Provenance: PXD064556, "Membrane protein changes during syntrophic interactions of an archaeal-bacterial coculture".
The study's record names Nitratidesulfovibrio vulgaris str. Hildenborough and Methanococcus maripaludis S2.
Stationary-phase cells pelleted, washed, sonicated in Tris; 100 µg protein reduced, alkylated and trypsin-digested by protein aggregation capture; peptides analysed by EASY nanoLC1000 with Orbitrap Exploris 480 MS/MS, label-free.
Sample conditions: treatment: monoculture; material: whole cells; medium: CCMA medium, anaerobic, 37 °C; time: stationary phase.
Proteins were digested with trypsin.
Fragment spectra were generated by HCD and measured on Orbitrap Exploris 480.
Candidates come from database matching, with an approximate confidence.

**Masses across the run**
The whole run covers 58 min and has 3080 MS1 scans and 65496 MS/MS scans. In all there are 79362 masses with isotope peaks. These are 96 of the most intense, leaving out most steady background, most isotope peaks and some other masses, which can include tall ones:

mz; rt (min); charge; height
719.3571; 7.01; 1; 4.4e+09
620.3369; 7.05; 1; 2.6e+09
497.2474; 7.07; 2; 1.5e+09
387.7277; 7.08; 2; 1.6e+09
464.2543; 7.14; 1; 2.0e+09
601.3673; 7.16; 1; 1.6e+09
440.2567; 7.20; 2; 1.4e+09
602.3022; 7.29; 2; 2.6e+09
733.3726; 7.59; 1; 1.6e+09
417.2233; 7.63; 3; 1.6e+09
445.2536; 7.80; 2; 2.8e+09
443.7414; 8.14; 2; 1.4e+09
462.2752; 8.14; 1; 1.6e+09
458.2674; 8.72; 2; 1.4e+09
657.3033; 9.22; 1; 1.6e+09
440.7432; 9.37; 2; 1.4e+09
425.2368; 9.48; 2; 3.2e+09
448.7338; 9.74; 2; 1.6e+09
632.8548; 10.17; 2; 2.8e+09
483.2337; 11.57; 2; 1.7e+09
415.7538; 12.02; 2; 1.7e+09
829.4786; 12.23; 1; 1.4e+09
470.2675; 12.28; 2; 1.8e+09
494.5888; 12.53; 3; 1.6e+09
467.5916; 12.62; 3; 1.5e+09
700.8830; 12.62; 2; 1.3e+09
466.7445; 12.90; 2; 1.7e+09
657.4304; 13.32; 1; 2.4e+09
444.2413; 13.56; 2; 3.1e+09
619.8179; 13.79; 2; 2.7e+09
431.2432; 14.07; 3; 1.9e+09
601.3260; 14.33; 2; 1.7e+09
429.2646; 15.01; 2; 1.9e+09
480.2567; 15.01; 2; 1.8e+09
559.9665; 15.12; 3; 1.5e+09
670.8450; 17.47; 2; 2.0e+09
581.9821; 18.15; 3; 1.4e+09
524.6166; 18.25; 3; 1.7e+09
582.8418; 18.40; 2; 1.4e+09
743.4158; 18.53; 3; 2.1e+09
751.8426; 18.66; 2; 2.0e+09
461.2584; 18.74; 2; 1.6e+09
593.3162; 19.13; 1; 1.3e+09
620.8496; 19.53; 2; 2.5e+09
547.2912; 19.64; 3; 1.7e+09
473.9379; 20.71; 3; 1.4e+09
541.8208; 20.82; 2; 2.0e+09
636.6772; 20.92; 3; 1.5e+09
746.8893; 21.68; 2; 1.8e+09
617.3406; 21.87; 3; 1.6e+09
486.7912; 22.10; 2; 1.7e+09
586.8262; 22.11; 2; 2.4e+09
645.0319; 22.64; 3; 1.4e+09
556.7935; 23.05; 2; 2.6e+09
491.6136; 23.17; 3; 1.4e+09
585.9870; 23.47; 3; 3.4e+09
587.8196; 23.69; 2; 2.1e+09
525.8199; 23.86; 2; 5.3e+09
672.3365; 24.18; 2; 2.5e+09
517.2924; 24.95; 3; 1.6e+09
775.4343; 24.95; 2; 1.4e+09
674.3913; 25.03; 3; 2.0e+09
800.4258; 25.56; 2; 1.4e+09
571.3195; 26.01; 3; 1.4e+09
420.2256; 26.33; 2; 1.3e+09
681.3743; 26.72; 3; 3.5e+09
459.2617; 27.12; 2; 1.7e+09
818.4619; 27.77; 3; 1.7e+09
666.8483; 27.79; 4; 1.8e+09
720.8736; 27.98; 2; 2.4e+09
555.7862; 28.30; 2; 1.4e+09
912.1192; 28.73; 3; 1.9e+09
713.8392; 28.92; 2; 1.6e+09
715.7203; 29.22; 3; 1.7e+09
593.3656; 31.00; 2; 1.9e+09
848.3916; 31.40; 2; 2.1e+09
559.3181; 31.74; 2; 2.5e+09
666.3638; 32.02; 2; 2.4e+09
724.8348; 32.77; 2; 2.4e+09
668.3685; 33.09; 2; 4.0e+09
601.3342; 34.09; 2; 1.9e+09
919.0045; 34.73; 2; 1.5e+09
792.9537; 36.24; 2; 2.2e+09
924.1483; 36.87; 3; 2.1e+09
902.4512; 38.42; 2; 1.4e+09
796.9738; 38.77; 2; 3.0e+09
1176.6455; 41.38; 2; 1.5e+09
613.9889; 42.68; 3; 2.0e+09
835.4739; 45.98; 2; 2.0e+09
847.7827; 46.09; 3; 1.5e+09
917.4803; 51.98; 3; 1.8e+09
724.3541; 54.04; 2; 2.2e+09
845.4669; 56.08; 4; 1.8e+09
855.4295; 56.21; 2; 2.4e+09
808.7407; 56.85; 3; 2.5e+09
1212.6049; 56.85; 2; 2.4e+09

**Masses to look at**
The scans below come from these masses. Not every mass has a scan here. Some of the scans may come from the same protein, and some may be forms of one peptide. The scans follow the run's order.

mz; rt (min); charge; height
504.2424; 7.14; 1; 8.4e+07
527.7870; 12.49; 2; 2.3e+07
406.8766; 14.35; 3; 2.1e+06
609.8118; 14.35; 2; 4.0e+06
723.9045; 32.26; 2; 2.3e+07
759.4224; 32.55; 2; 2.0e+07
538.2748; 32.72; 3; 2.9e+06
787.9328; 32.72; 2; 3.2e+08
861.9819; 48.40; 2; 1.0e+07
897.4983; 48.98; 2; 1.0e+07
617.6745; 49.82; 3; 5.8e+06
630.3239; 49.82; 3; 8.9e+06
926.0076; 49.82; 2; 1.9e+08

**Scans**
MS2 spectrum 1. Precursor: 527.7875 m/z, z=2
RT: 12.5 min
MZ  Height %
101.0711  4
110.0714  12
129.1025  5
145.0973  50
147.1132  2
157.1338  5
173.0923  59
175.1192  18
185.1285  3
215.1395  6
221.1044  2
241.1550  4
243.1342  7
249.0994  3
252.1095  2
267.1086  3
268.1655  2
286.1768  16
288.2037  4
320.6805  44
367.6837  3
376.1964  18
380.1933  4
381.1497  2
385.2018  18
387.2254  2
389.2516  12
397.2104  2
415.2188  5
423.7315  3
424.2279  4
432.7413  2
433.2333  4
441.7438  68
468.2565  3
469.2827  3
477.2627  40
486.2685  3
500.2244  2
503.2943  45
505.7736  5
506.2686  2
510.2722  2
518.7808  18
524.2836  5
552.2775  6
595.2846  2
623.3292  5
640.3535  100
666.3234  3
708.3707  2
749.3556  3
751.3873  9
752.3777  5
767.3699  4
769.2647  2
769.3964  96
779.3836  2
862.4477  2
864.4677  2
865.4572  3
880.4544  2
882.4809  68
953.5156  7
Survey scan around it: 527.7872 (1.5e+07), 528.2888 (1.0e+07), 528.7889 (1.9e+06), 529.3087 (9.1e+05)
Likeliest peptide: TALEHNTIR - 0.99
Explained peaks: H immonium (110.0714), a2+ (145.0973), int AL-CO (157.1338), b2+ (173.0923), y1+ (175.1192), int AL (185.1285), int TI (215.1395), int LE (243.1342), int EH-H2O (249.0994), int HN (252.1095), int EH (267.1086), b3-H2O+ (268.1655), b3+ (286.1768), y2+ (288.2037), y5++ (320.6805), y6-H2O++ (376.1964), int LEH (380.1933), int EHN (381.1497), y6++ (385.2018), a4+ (387.2254), y3+ (389.2516), b4-H2O+ (397.2104), b4+ (415.2188), y7-H2O++ (432.7413), y7-NH3++ (433.2333), y7++ (441.7438), y8-H2O++ (468.2565), y8++ (477.2627), y4-NH3+ (486.2685), y4+ (503.2943), p-H2O++ (518.7808), a5+ (524.2836), b5+ (552.2775), y5-NH3+ (623.3292), y5+ (640.3535), b6+ (666.3234), b7-H2O+ (749.3556), y6-H2O+ (751.3873), b7+ (767.3699), y6+ (769.3964), b8-H2O+ (862.4477), y7-H2O+ (864.4677), y7-NH3+ (865.4572), b8+ (880.4544), y7+ (882.4809), y8+ (953.5156)

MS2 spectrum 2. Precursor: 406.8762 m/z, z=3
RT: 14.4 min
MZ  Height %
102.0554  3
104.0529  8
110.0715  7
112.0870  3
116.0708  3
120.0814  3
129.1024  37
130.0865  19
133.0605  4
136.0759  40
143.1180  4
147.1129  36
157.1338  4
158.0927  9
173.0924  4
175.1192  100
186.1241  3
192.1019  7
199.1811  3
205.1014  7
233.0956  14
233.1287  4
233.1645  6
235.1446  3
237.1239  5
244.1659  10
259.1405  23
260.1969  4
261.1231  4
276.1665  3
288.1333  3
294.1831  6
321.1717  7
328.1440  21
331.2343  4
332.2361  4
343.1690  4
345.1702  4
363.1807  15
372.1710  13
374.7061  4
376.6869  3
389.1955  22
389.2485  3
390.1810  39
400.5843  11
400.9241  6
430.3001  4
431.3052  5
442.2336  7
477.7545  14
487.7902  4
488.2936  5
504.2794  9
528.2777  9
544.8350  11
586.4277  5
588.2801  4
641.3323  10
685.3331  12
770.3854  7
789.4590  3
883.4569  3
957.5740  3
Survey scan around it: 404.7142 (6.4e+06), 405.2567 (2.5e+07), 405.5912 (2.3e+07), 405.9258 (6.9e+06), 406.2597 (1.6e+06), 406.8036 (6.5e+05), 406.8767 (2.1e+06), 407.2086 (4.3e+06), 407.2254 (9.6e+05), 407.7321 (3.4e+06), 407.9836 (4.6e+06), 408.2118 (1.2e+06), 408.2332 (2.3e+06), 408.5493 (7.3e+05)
Likeliest peptide: YTALEHN(deam)TIR - 0.98
Explained peaks: E immonium (102.0554), H immonium (110.0715), R-NH3 immonium (112.0870), Y immonium (136.0759), y1-NH3+ (158.0927), y1+ (175.1192), y3-H2O++ (186.1241), a2+ (237.1239), y5++ (321.1717), y6-H2O++ (376.6869), y3+ (389.2485), y7++ (442.2336), y8++ (477.7545), y4+ (504.2794), y9++ (528.2777), y5+ (641.3323), y6+ (770.3854), y7+ (883.4569)

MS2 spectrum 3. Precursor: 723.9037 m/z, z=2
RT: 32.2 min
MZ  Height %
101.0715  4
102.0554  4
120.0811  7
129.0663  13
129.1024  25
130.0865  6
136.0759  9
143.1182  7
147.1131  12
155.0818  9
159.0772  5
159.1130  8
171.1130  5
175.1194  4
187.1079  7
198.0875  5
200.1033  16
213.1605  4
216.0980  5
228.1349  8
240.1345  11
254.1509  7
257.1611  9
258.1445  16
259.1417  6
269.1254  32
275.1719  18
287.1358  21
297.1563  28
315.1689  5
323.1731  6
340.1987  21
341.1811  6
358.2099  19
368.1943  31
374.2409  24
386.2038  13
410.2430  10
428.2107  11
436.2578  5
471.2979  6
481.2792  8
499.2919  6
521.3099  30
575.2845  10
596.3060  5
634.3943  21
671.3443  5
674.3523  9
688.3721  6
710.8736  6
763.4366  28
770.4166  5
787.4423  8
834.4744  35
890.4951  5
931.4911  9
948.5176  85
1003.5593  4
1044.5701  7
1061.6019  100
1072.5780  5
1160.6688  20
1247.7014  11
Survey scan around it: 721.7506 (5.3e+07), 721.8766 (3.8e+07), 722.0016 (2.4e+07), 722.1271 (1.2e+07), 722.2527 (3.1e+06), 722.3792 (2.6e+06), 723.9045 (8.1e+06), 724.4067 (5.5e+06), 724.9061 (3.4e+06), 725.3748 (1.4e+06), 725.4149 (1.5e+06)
Likeliest peptide: AGASVLNAELFVQK - 0.99
Explained peaks: a2+ (101.0715), E immonium (102.0554), F immonium (120.0811), b2+ (129.0663), y1-H2O+ (129.1024), y1-NH3+ (130.0865), y1+ (147.1131), int AS (159.0772), int SV-CO (159.1130), int SV (187.1079), int GAS-H2O (198.0875), b3+ (200.1033), int VL (213.1605), int GAS (216.0980), int LN (228.1349), y2-H2O+ (257.1611), y2-NH3+ (258.1445), a4+ (259.1417), b4-H2O+ (269.1254), y2+ (275.1719), b4+ (287.1358), int GASV (315.1689), a5+ (358.2099), b5-H2O+ (368.1943), y3+ (374.2409), b5+ (386.2038), b6-H2O+ (481.2792), b6+ (499.2919), y4+ (521.3099), b7-NH3+ (596.3060), y5+ (634.3943), y6+ (763.4366), y7+ (834.4744), y8-NH3+ (931.4911), y8+ (948.5176), y9-NH3+ (1044.5701), y9+ (1061.6019), y10+ (1160.6688), y11+ (1247.7014)

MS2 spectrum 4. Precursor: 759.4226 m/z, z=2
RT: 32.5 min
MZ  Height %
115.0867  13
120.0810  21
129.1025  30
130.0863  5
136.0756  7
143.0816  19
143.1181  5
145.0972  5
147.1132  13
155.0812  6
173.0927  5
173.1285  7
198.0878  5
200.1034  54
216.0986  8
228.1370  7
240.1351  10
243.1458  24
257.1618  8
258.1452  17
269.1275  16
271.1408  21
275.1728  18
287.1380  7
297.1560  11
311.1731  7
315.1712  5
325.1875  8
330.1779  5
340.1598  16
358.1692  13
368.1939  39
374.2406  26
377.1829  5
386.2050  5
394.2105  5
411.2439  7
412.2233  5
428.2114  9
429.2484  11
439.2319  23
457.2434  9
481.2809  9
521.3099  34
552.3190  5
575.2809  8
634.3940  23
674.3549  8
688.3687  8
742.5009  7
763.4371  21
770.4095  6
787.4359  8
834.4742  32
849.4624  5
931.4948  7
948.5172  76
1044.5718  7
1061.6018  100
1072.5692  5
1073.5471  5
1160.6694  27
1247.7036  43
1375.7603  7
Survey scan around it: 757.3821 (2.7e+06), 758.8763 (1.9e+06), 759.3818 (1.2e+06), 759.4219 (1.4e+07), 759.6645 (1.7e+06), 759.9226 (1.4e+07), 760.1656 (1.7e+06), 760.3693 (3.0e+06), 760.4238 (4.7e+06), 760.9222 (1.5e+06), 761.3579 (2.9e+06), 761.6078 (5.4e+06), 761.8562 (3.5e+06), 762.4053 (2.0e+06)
Compared with scan 3, this peptide measures about 71.04 Da heavier. Shared peaks include scan 3's y4+, y5+, y6+, y7+, y8+, y9+, y10+ and y11+. Moved by the same mass: that scan's b2+ to 200.1034 (b3+ here), b3+ to 271.1408 (b4+ here), b4+ to 358.1692 (b5+ here), b5+ to 457.2434 (b6+ here).
Likeliest peptide: AAGASVLNAELFVQK - 0.99
Explained peaks: a2+ (115.0867), F immonium (120.0810), y1-H2O+ (129.1025), y1-NH3+ (130.0863), b2+ (143.0816), y1+ (147.1132), int GAS-H2O (198.0878), b3+ (200.1034), int GAS (216.0986), int LN (228.1370), a4+ (243.1458), y2-H2O+ (257.1618), y2-NH3+ (258.1452), b4+ (271.1408), y2+ (275.1728), int AGAS (287.1380), a5+ (330.1779), b5-H2O+ (340.1598), b5+ (358.1692), y3+ (374.2406), a6+ (429.2484), b6-H2O+ (439.2319), b6+ (457.2434), y4+ (521.3099), b7-H2O+ (552.3190), y5+ (634.3940), y6+ (763.4371), y7+ (834.4742), y8-NH3+ (931.4948), y8+ (948.5172), y9-NH3+ (1044.5718), y9+ (1061.6018), y10+ (1160.6694), y11+ (1247.7036), y13+ (1375.7603)

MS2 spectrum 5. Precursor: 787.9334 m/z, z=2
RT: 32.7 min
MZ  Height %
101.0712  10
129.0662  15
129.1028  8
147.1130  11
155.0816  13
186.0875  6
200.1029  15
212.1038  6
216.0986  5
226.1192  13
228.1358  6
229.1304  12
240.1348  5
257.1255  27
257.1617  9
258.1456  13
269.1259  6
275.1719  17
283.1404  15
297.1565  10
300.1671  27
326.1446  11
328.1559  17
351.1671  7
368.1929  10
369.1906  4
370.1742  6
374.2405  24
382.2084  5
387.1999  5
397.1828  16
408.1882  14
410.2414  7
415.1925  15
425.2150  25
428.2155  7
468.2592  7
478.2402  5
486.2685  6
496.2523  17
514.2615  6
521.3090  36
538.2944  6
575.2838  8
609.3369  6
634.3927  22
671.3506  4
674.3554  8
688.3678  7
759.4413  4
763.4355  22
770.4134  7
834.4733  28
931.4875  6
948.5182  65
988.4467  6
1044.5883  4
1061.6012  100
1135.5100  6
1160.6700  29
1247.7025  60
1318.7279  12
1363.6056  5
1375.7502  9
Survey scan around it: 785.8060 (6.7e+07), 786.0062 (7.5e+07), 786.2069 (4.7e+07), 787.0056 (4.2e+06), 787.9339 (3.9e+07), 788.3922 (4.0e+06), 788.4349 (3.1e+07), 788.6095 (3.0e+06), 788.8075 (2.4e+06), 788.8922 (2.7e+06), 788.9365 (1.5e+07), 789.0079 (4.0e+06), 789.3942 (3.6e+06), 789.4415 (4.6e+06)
Relative to scan 4, this peptide measures about 57.02 Da heavier. The peaks in common include scan 4's y5+, y6+, y7+, y8+, y9+, y10+, y11+ and y13+. Moved by the same mass: scan 4's b2+ to 200.1029 (b3+ here), b3+ to 257.1255 (b4+ here), b5+ to 415.1925 (b6+ here), b6+ to 514.2615 (b7+ here).
Likeliest peptide: GAAGASVLNAELFVQK - 0.99
Explained peaks: a2+ (101.0712), b2+ (129.0662), y1-H2O+ (129.1028), y1+ (147.1130), int NA (186.0875), b3+ (200.1029), int GAS (216.0986), int LN (228.1358), a4+ (229.1304), b4+ (257.1255), y2-H2O+ (257.1617), y2-NH3+ (258.1456), y2+ (275.1719), y3+ (374.2405), a6+ (387.1999), b6-H2O+ (397.1828), b6+ (415.1925), int LNAE (428.2155), a7+ (486.2685), b7-H2O+ (496.2523), b7+ (514.2615), y4+ (521.3090), b8-H2O+ (609.3369), y5+ (634.3927), y6+ (763.4355), y7+ (834.4733), y8-NH3+ (931.4875), y8+ (948.5182), y9+ (1061.6012), y10+ (1160.6700), y11+ (1247.7025), y12+ (1318.7279), y13+ (1375.7502)

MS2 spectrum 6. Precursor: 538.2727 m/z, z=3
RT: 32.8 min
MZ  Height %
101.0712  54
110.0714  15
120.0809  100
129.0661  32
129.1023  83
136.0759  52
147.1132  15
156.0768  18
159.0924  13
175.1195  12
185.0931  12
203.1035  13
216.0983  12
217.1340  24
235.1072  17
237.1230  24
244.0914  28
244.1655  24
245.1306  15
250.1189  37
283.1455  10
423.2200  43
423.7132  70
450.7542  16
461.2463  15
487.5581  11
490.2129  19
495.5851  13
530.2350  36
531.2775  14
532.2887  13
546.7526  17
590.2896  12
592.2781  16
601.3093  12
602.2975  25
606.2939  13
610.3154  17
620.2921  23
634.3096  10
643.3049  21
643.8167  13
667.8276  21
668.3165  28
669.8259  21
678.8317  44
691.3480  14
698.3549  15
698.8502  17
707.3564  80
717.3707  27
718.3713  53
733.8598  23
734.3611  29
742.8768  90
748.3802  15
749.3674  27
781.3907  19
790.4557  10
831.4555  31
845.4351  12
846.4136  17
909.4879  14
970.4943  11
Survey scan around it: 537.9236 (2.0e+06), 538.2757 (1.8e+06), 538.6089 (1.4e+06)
Likeliest peptide: no confident match

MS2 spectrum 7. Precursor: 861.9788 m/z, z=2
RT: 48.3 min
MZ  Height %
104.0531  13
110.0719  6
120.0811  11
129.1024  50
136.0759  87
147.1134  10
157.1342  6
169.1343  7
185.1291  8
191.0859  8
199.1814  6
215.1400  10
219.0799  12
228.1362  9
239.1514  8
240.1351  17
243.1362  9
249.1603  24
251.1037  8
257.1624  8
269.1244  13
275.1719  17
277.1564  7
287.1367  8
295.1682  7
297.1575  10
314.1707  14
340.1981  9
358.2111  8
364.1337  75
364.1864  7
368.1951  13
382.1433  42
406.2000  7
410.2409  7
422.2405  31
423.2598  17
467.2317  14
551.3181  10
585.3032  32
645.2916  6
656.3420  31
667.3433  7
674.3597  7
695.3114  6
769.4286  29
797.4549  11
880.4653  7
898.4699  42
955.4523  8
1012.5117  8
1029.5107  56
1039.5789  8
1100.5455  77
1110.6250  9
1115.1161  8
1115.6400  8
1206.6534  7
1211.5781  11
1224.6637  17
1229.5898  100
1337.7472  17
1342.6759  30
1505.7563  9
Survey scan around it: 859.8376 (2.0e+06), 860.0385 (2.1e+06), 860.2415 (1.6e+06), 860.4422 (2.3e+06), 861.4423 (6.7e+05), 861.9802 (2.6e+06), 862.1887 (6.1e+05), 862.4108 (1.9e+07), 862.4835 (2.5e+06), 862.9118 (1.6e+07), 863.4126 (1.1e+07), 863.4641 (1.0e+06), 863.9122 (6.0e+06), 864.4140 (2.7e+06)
Compared with scan 3, this peptide measures about 276.15 Da heavier. Recurring here: that scan's b4+. Shifted by that mass: that scan's y1+ to 423.2598 (y3+ here), y2+ to 551.3181 (y4+ here), y4+ to 797.4549 (y6+ here), y6+ to 1039.5789 (y8+ here), y7+ to 1110.6250 (y9+ here).
Likeliest peptide: AGASVLNAELFVQKYL - 0.99
Explained peaks: F immonium (120.0811), Y immonium (136.0759), b4-H2O+ (269.1244), y2-H2O+ (277.1564), b4+ (287.1367), y2+ (295.1682), int AEL (314.1707), b5-H2O+ (368.1951), y3+ (423.2598), y4+ (551.3181), b8-NH3+ (667.3433), y6+ (797.4549), y8+ (1039.5789), y9+ (1110.6250), y10-H2O+ (1206.6534), y10+ (1224.6637), y11+ (1337.7472)

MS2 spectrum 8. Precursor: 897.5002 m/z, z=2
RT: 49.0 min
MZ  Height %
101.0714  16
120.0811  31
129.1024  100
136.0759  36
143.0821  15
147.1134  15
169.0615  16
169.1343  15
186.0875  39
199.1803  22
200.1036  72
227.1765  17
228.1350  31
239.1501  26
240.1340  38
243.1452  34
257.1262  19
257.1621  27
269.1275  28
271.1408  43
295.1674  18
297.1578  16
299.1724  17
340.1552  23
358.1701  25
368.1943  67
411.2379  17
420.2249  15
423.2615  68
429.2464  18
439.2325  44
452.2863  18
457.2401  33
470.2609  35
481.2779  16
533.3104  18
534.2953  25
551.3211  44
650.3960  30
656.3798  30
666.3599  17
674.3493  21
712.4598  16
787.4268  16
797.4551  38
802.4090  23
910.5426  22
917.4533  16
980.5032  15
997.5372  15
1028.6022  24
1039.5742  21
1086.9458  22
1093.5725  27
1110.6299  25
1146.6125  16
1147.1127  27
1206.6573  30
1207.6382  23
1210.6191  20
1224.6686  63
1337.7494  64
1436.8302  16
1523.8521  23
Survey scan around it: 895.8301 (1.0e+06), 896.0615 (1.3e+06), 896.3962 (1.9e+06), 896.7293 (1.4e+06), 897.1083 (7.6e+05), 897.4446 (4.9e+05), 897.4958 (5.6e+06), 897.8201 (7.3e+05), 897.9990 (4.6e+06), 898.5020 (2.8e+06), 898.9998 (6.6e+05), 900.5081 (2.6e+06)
Compared with scan 7, the neutral mass is about 71.04 Da heavier. The peaks in common include that scan's y2+, y3+, y4+, y6+, y8+, y9+, y10+ and y11+. Shifted by that mass: scan 7's b4+ to 358.1701 (b5+ here).
Likeliest peptide: AAGASVLNAELFVQKYL - 0.99
Explained peaks: Q immonium (101.0714), F immonium (120.0811), Y immonium (136.0759), b2+ (143.0821), int NA (186.0875), b3+ (200.1036), int LN (228.1350), a4+ (243.1452), int QK (257.1621), b4+ (271.1408), y2+ (295.1674), int LNA (299.1724), b5+ (358.1701), int QKY (420.2249), y3+ (423.2615), a6+ (429.2464), b6-H2O+ (439.2325), b6+ (457.2401), y4-H2O+ (533.3104), y4-NH3+ (534.2953), y4+ (551.3211), y5+ (650.3960), b8-H2O+ (666.3599), y6+ (797.4551), y7+ (910.5426), b11-NH3+ (980.5032), b11+ (997.5372), y8+ (1039.5742), y9+ (1110.6299), y10-H2O+ (1206.6573), y10-NH3+ (1207.6382), y10+ (1224.6686), y11+ (1337.7494), y12+ (1436.8302), y13+ (1523.8521)

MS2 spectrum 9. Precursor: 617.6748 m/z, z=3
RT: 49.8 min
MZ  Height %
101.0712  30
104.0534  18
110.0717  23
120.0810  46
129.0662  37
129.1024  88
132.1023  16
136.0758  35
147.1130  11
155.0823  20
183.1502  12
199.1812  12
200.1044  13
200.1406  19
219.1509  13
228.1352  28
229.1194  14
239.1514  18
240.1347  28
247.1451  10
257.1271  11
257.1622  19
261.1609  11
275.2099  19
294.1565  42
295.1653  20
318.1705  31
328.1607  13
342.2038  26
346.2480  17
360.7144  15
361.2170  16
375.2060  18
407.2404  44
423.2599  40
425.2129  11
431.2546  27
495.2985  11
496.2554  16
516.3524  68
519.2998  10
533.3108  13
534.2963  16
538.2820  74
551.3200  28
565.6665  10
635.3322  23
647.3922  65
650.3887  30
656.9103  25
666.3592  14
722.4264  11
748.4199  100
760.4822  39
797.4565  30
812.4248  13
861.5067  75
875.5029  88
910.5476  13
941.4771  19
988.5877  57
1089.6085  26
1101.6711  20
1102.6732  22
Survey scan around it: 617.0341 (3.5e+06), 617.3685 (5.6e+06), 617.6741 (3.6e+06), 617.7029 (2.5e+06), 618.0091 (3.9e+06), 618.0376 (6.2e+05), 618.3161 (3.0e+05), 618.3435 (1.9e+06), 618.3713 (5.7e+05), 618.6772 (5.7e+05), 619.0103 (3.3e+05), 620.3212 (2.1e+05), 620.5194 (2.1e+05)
Relative to scan 8, this peptide measures about 57.02 Da heavier. Shared peaks include scan 8's y2+, y3+, y4+, y5+, y6+ and y7+. Moved by the same mass: that scan's b2+ to 200.1044 (b3+ here), b3+ to 257.1271 (b4+ here), b4+ to 328.1607 (b5+ here).
Likeliest peptide: GAAGASVLNAELFVQKYL - 0.99
Explained peaks: a2+ (101.0712), F immonium (120.0810), b2+ (129.0662), y1+ (132.1023), Y immonium (136.0758), b3+ (200.1044), b4+ (257.1271), y2+ (295.1653), b5+ (328.1607), int FVQ (375.2060), y3+ (423.2599), b7-H2O+ (496.2554), y4-H2O+ (533.3108), y4-NH3+ (534.2963), y4+ (551.3200), y5+ (650.3887), y6+ (797.4565), b10+ (812.4248), y7+ (910.5476), b11+ (941.4771)
Looks chimeric with: GVHIMPILLDLMGLAKK/3 at m/z 617.03, with y1+ (147.1130), y2+ (275.2099), b3+ (294.1565), y3+ (346.2480), b4+ (407.2404), y5+ (516.3524), b5+ (538.2820), b6+ (635.3322), y6+ (647.3922), b7+ (748.4199), y7+ (760.4822), b8+ (861.5067), y8+ (875.5029), y9+ (988.5877), b10+ (1089.6085), y10+ (1101.6711)

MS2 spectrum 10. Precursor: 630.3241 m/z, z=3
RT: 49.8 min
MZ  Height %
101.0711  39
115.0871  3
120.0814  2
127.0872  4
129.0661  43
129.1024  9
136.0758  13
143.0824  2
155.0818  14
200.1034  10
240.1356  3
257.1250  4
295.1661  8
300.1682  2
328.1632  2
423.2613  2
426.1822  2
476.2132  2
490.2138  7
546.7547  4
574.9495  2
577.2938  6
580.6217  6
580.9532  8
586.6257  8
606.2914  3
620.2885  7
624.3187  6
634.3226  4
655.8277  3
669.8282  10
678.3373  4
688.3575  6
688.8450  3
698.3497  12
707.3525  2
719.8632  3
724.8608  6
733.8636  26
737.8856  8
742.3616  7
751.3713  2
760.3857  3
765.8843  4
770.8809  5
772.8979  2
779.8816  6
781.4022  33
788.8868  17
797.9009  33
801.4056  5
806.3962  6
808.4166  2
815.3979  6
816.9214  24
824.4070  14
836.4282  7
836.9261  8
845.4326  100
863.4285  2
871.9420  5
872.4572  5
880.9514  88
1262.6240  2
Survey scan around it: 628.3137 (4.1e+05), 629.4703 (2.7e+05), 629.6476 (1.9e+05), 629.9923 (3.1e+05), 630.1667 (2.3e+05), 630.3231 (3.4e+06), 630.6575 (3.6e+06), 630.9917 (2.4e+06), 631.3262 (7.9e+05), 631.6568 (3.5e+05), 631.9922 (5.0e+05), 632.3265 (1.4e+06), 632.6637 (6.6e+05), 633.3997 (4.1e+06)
Relative to scan 9, the neutral mass is about 37.95 Da heavier. Recurring here: that scan's b2+, b3+, b4+, b5+, y2+ and y3+.
Likeliest peptide: GAAGASVLNAELFVQKYL and a calcium ion in place of two protons (+37.947 Da), position not fixed by the fragments - 0.90
Explained peaks: a2+ (101.0711), int AA-CO (115.0871), F immonium (120.0814), b2+ (129.0661), Y immonium (136.0758), int AA (143.0824), b3+ (200.1034), b4+ (257.1250), y2+ (295.1661), a5+ (300.1682), b5+ (328.1632), y3+ (423.2613), p-H2O+++ (624.3187), y11++ (688.3575), y12++ (737.8856), y13++ (781.4022), b16++ (797.9009), y14++ (816.9214), y15-H2O++ (836.4282), y15-NH3++ (836.9261), y15++ (845.4326), y16-H2O++ (871.9420), y16++ (880.9514), y10+ (1262.6240)

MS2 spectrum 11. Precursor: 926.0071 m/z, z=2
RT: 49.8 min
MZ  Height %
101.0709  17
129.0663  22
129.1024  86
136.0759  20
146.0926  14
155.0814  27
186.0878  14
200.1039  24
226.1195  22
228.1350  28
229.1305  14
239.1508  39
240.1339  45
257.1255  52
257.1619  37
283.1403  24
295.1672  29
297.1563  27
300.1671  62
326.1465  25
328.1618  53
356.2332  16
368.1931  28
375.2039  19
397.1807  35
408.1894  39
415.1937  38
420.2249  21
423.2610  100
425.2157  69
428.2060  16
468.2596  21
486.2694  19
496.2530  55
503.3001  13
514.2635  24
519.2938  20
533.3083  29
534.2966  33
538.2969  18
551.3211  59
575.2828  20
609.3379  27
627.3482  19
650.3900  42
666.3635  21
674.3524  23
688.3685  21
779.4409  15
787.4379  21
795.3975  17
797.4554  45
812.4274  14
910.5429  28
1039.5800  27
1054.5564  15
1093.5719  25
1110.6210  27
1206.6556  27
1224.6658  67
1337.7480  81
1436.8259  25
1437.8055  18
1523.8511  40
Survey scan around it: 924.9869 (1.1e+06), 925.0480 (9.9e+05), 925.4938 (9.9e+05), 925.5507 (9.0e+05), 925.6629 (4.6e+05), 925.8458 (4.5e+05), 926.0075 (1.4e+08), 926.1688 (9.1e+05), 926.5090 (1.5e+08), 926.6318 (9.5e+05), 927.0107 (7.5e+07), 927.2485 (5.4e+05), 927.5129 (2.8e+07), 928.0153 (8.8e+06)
The same neutral mass as scan 9, at another charge and at about the same time. The peaks in common include that scan's b5+, b10+, y2+, y3+, y4+, y5+, y6+ and y7+.
Likeliest peptide: GAAGASVLNAELFVQKYL - 0.99
Explained peaks: a2+ (101.0709), b2+ (129.0663), Y immonium (136.0759), int NA (186.0878), b3+ (200.1039), int LN (228.1350), a4+ (229.1305), b4+ (257.1255), int QK (257.1619), y2+ (295.1672), a5+ (300.1671), b5+ (328.1618), int VQK (356.2332), int FVQ (375.2039), b6-H2O+ (397.1807), b6+ (415.1937), int QKY (420.2249), y3+ (423.2610), a7+ (486.2694), b7-H2O+ (496.2530), int FVQK (503.3001), b7+ (514.2635), int VQKY (519.2938), y4-H2O+ (533.3083), y4-NH3+ (534.2966), y4+ (551.3211), b8-H2O+ (609.3379), b8+ (627.3482), y5+ (650.3900), b10-NH3+ (795.3975), y6+ (797.4554), b10+ (812.4274), y7+ (910.5429), y8+ (1039.5800), b12+ (1054.5564), y9+ (1110.6210), y10-H2O+ (1206.6556), y10+ (1224.6658), y11+ (1337.7480), y12+ (1436.8259), y13+ (1523.8511)

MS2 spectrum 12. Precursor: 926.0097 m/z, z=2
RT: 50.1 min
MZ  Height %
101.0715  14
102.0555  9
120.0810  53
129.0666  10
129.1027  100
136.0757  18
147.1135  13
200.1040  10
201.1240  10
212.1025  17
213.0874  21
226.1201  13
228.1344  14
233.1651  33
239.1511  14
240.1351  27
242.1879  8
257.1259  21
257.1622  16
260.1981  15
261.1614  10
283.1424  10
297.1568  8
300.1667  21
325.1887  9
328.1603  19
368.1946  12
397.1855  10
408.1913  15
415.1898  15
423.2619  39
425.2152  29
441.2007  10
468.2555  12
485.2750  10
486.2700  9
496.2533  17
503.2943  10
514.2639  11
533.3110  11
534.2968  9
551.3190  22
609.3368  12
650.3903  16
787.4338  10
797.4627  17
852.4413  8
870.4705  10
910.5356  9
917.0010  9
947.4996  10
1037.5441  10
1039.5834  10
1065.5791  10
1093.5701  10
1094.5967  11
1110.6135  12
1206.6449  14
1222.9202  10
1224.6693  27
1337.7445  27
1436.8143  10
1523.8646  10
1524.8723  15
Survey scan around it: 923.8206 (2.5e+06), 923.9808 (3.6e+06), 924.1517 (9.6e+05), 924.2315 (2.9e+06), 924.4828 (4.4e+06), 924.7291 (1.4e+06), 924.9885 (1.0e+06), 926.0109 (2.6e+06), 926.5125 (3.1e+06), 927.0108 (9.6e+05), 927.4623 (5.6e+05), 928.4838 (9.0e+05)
The same neutral mass as scan 9, at another charge and at about the same time. The peaks in common include that scan's b3+, b4+, b5+, y3+, y4+, y5+, y6+ and y7+.
Likeliest peptide: GAAGASVLNAELFVQKYL - 0.95
Explained peaks: a2+ (101.0715), E immonium (102.0555), F immonium (120.0810), b2+ (129.0666), Y immonium (136.0757), b3+ (200.1040), int LN (228.1344), int LF-CO (233.1651), b4+ (257.1259), int QK (257.1622), int LF (261.1614), a5+ (300.1667), b5+ (328.1603), b6-H2O+ (397.1855), b6+ (415.1898), y3+ (423.2619), a7+ (486.2700), b7-H2O+ (496.2533), b7+ (514.2639), y4-H2O+ (533.3110), y4-NH3+ (534.2968), y4+ (551.3190), b8-H2O+ (609.3368), y5+ (650.3903), y6+ (797.4627), y7+ (910.5356), p-H2O++ (917.0010), b12-NH3+ (1037.5441), y8+ (1039.5834), y9+ (1110.6135), y10-H2O+ (1206.6449), y10+ (1224.6693), y11+ (1337.7445), y12+ (1436.8143), y13+ (1523.8646), y13+ M+1 (1524.8723)

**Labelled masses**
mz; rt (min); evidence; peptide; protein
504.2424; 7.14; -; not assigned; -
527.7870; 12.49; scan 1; TALEHNTIR; asd
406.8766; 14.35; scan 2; YTALEHN(deam)TIR; asd
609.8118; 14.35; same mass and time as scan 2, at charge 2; YTALEHN(deam)TIR; asd
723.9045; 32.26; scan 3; AGASVLNAELFVQK; asd
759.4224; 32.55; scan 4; AAGASVLNAELFVQK; asd
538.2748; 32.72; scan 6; not assigned; -
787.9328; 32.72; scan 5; GAAGASVLNAELFVQK; asd
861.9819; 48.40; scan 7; AGASVLNAELFVQKYL; asd
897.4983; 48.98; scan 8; AAGASVLNAELFVQKYL; asd
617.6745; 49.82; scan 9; GAAGASVLNAELFVQKYL; asd
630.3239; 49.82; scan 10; GAAGASVLNAELFVQKYL plus a calcium ion in place of two protons (+37.947 Da), site not determined; asd
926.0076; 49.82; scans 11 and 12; GAAGASVLNAELFVQKYL; asd

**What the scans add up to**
- Scans 1, 2, 3, 4, 5, 7, 8, 9, 10, 11 and 12: 8 peptides of Aspartate-semialdehyde dehydrogenase (asd, Q6LXG0). These scans cover residues 321-348 of its 348 residues.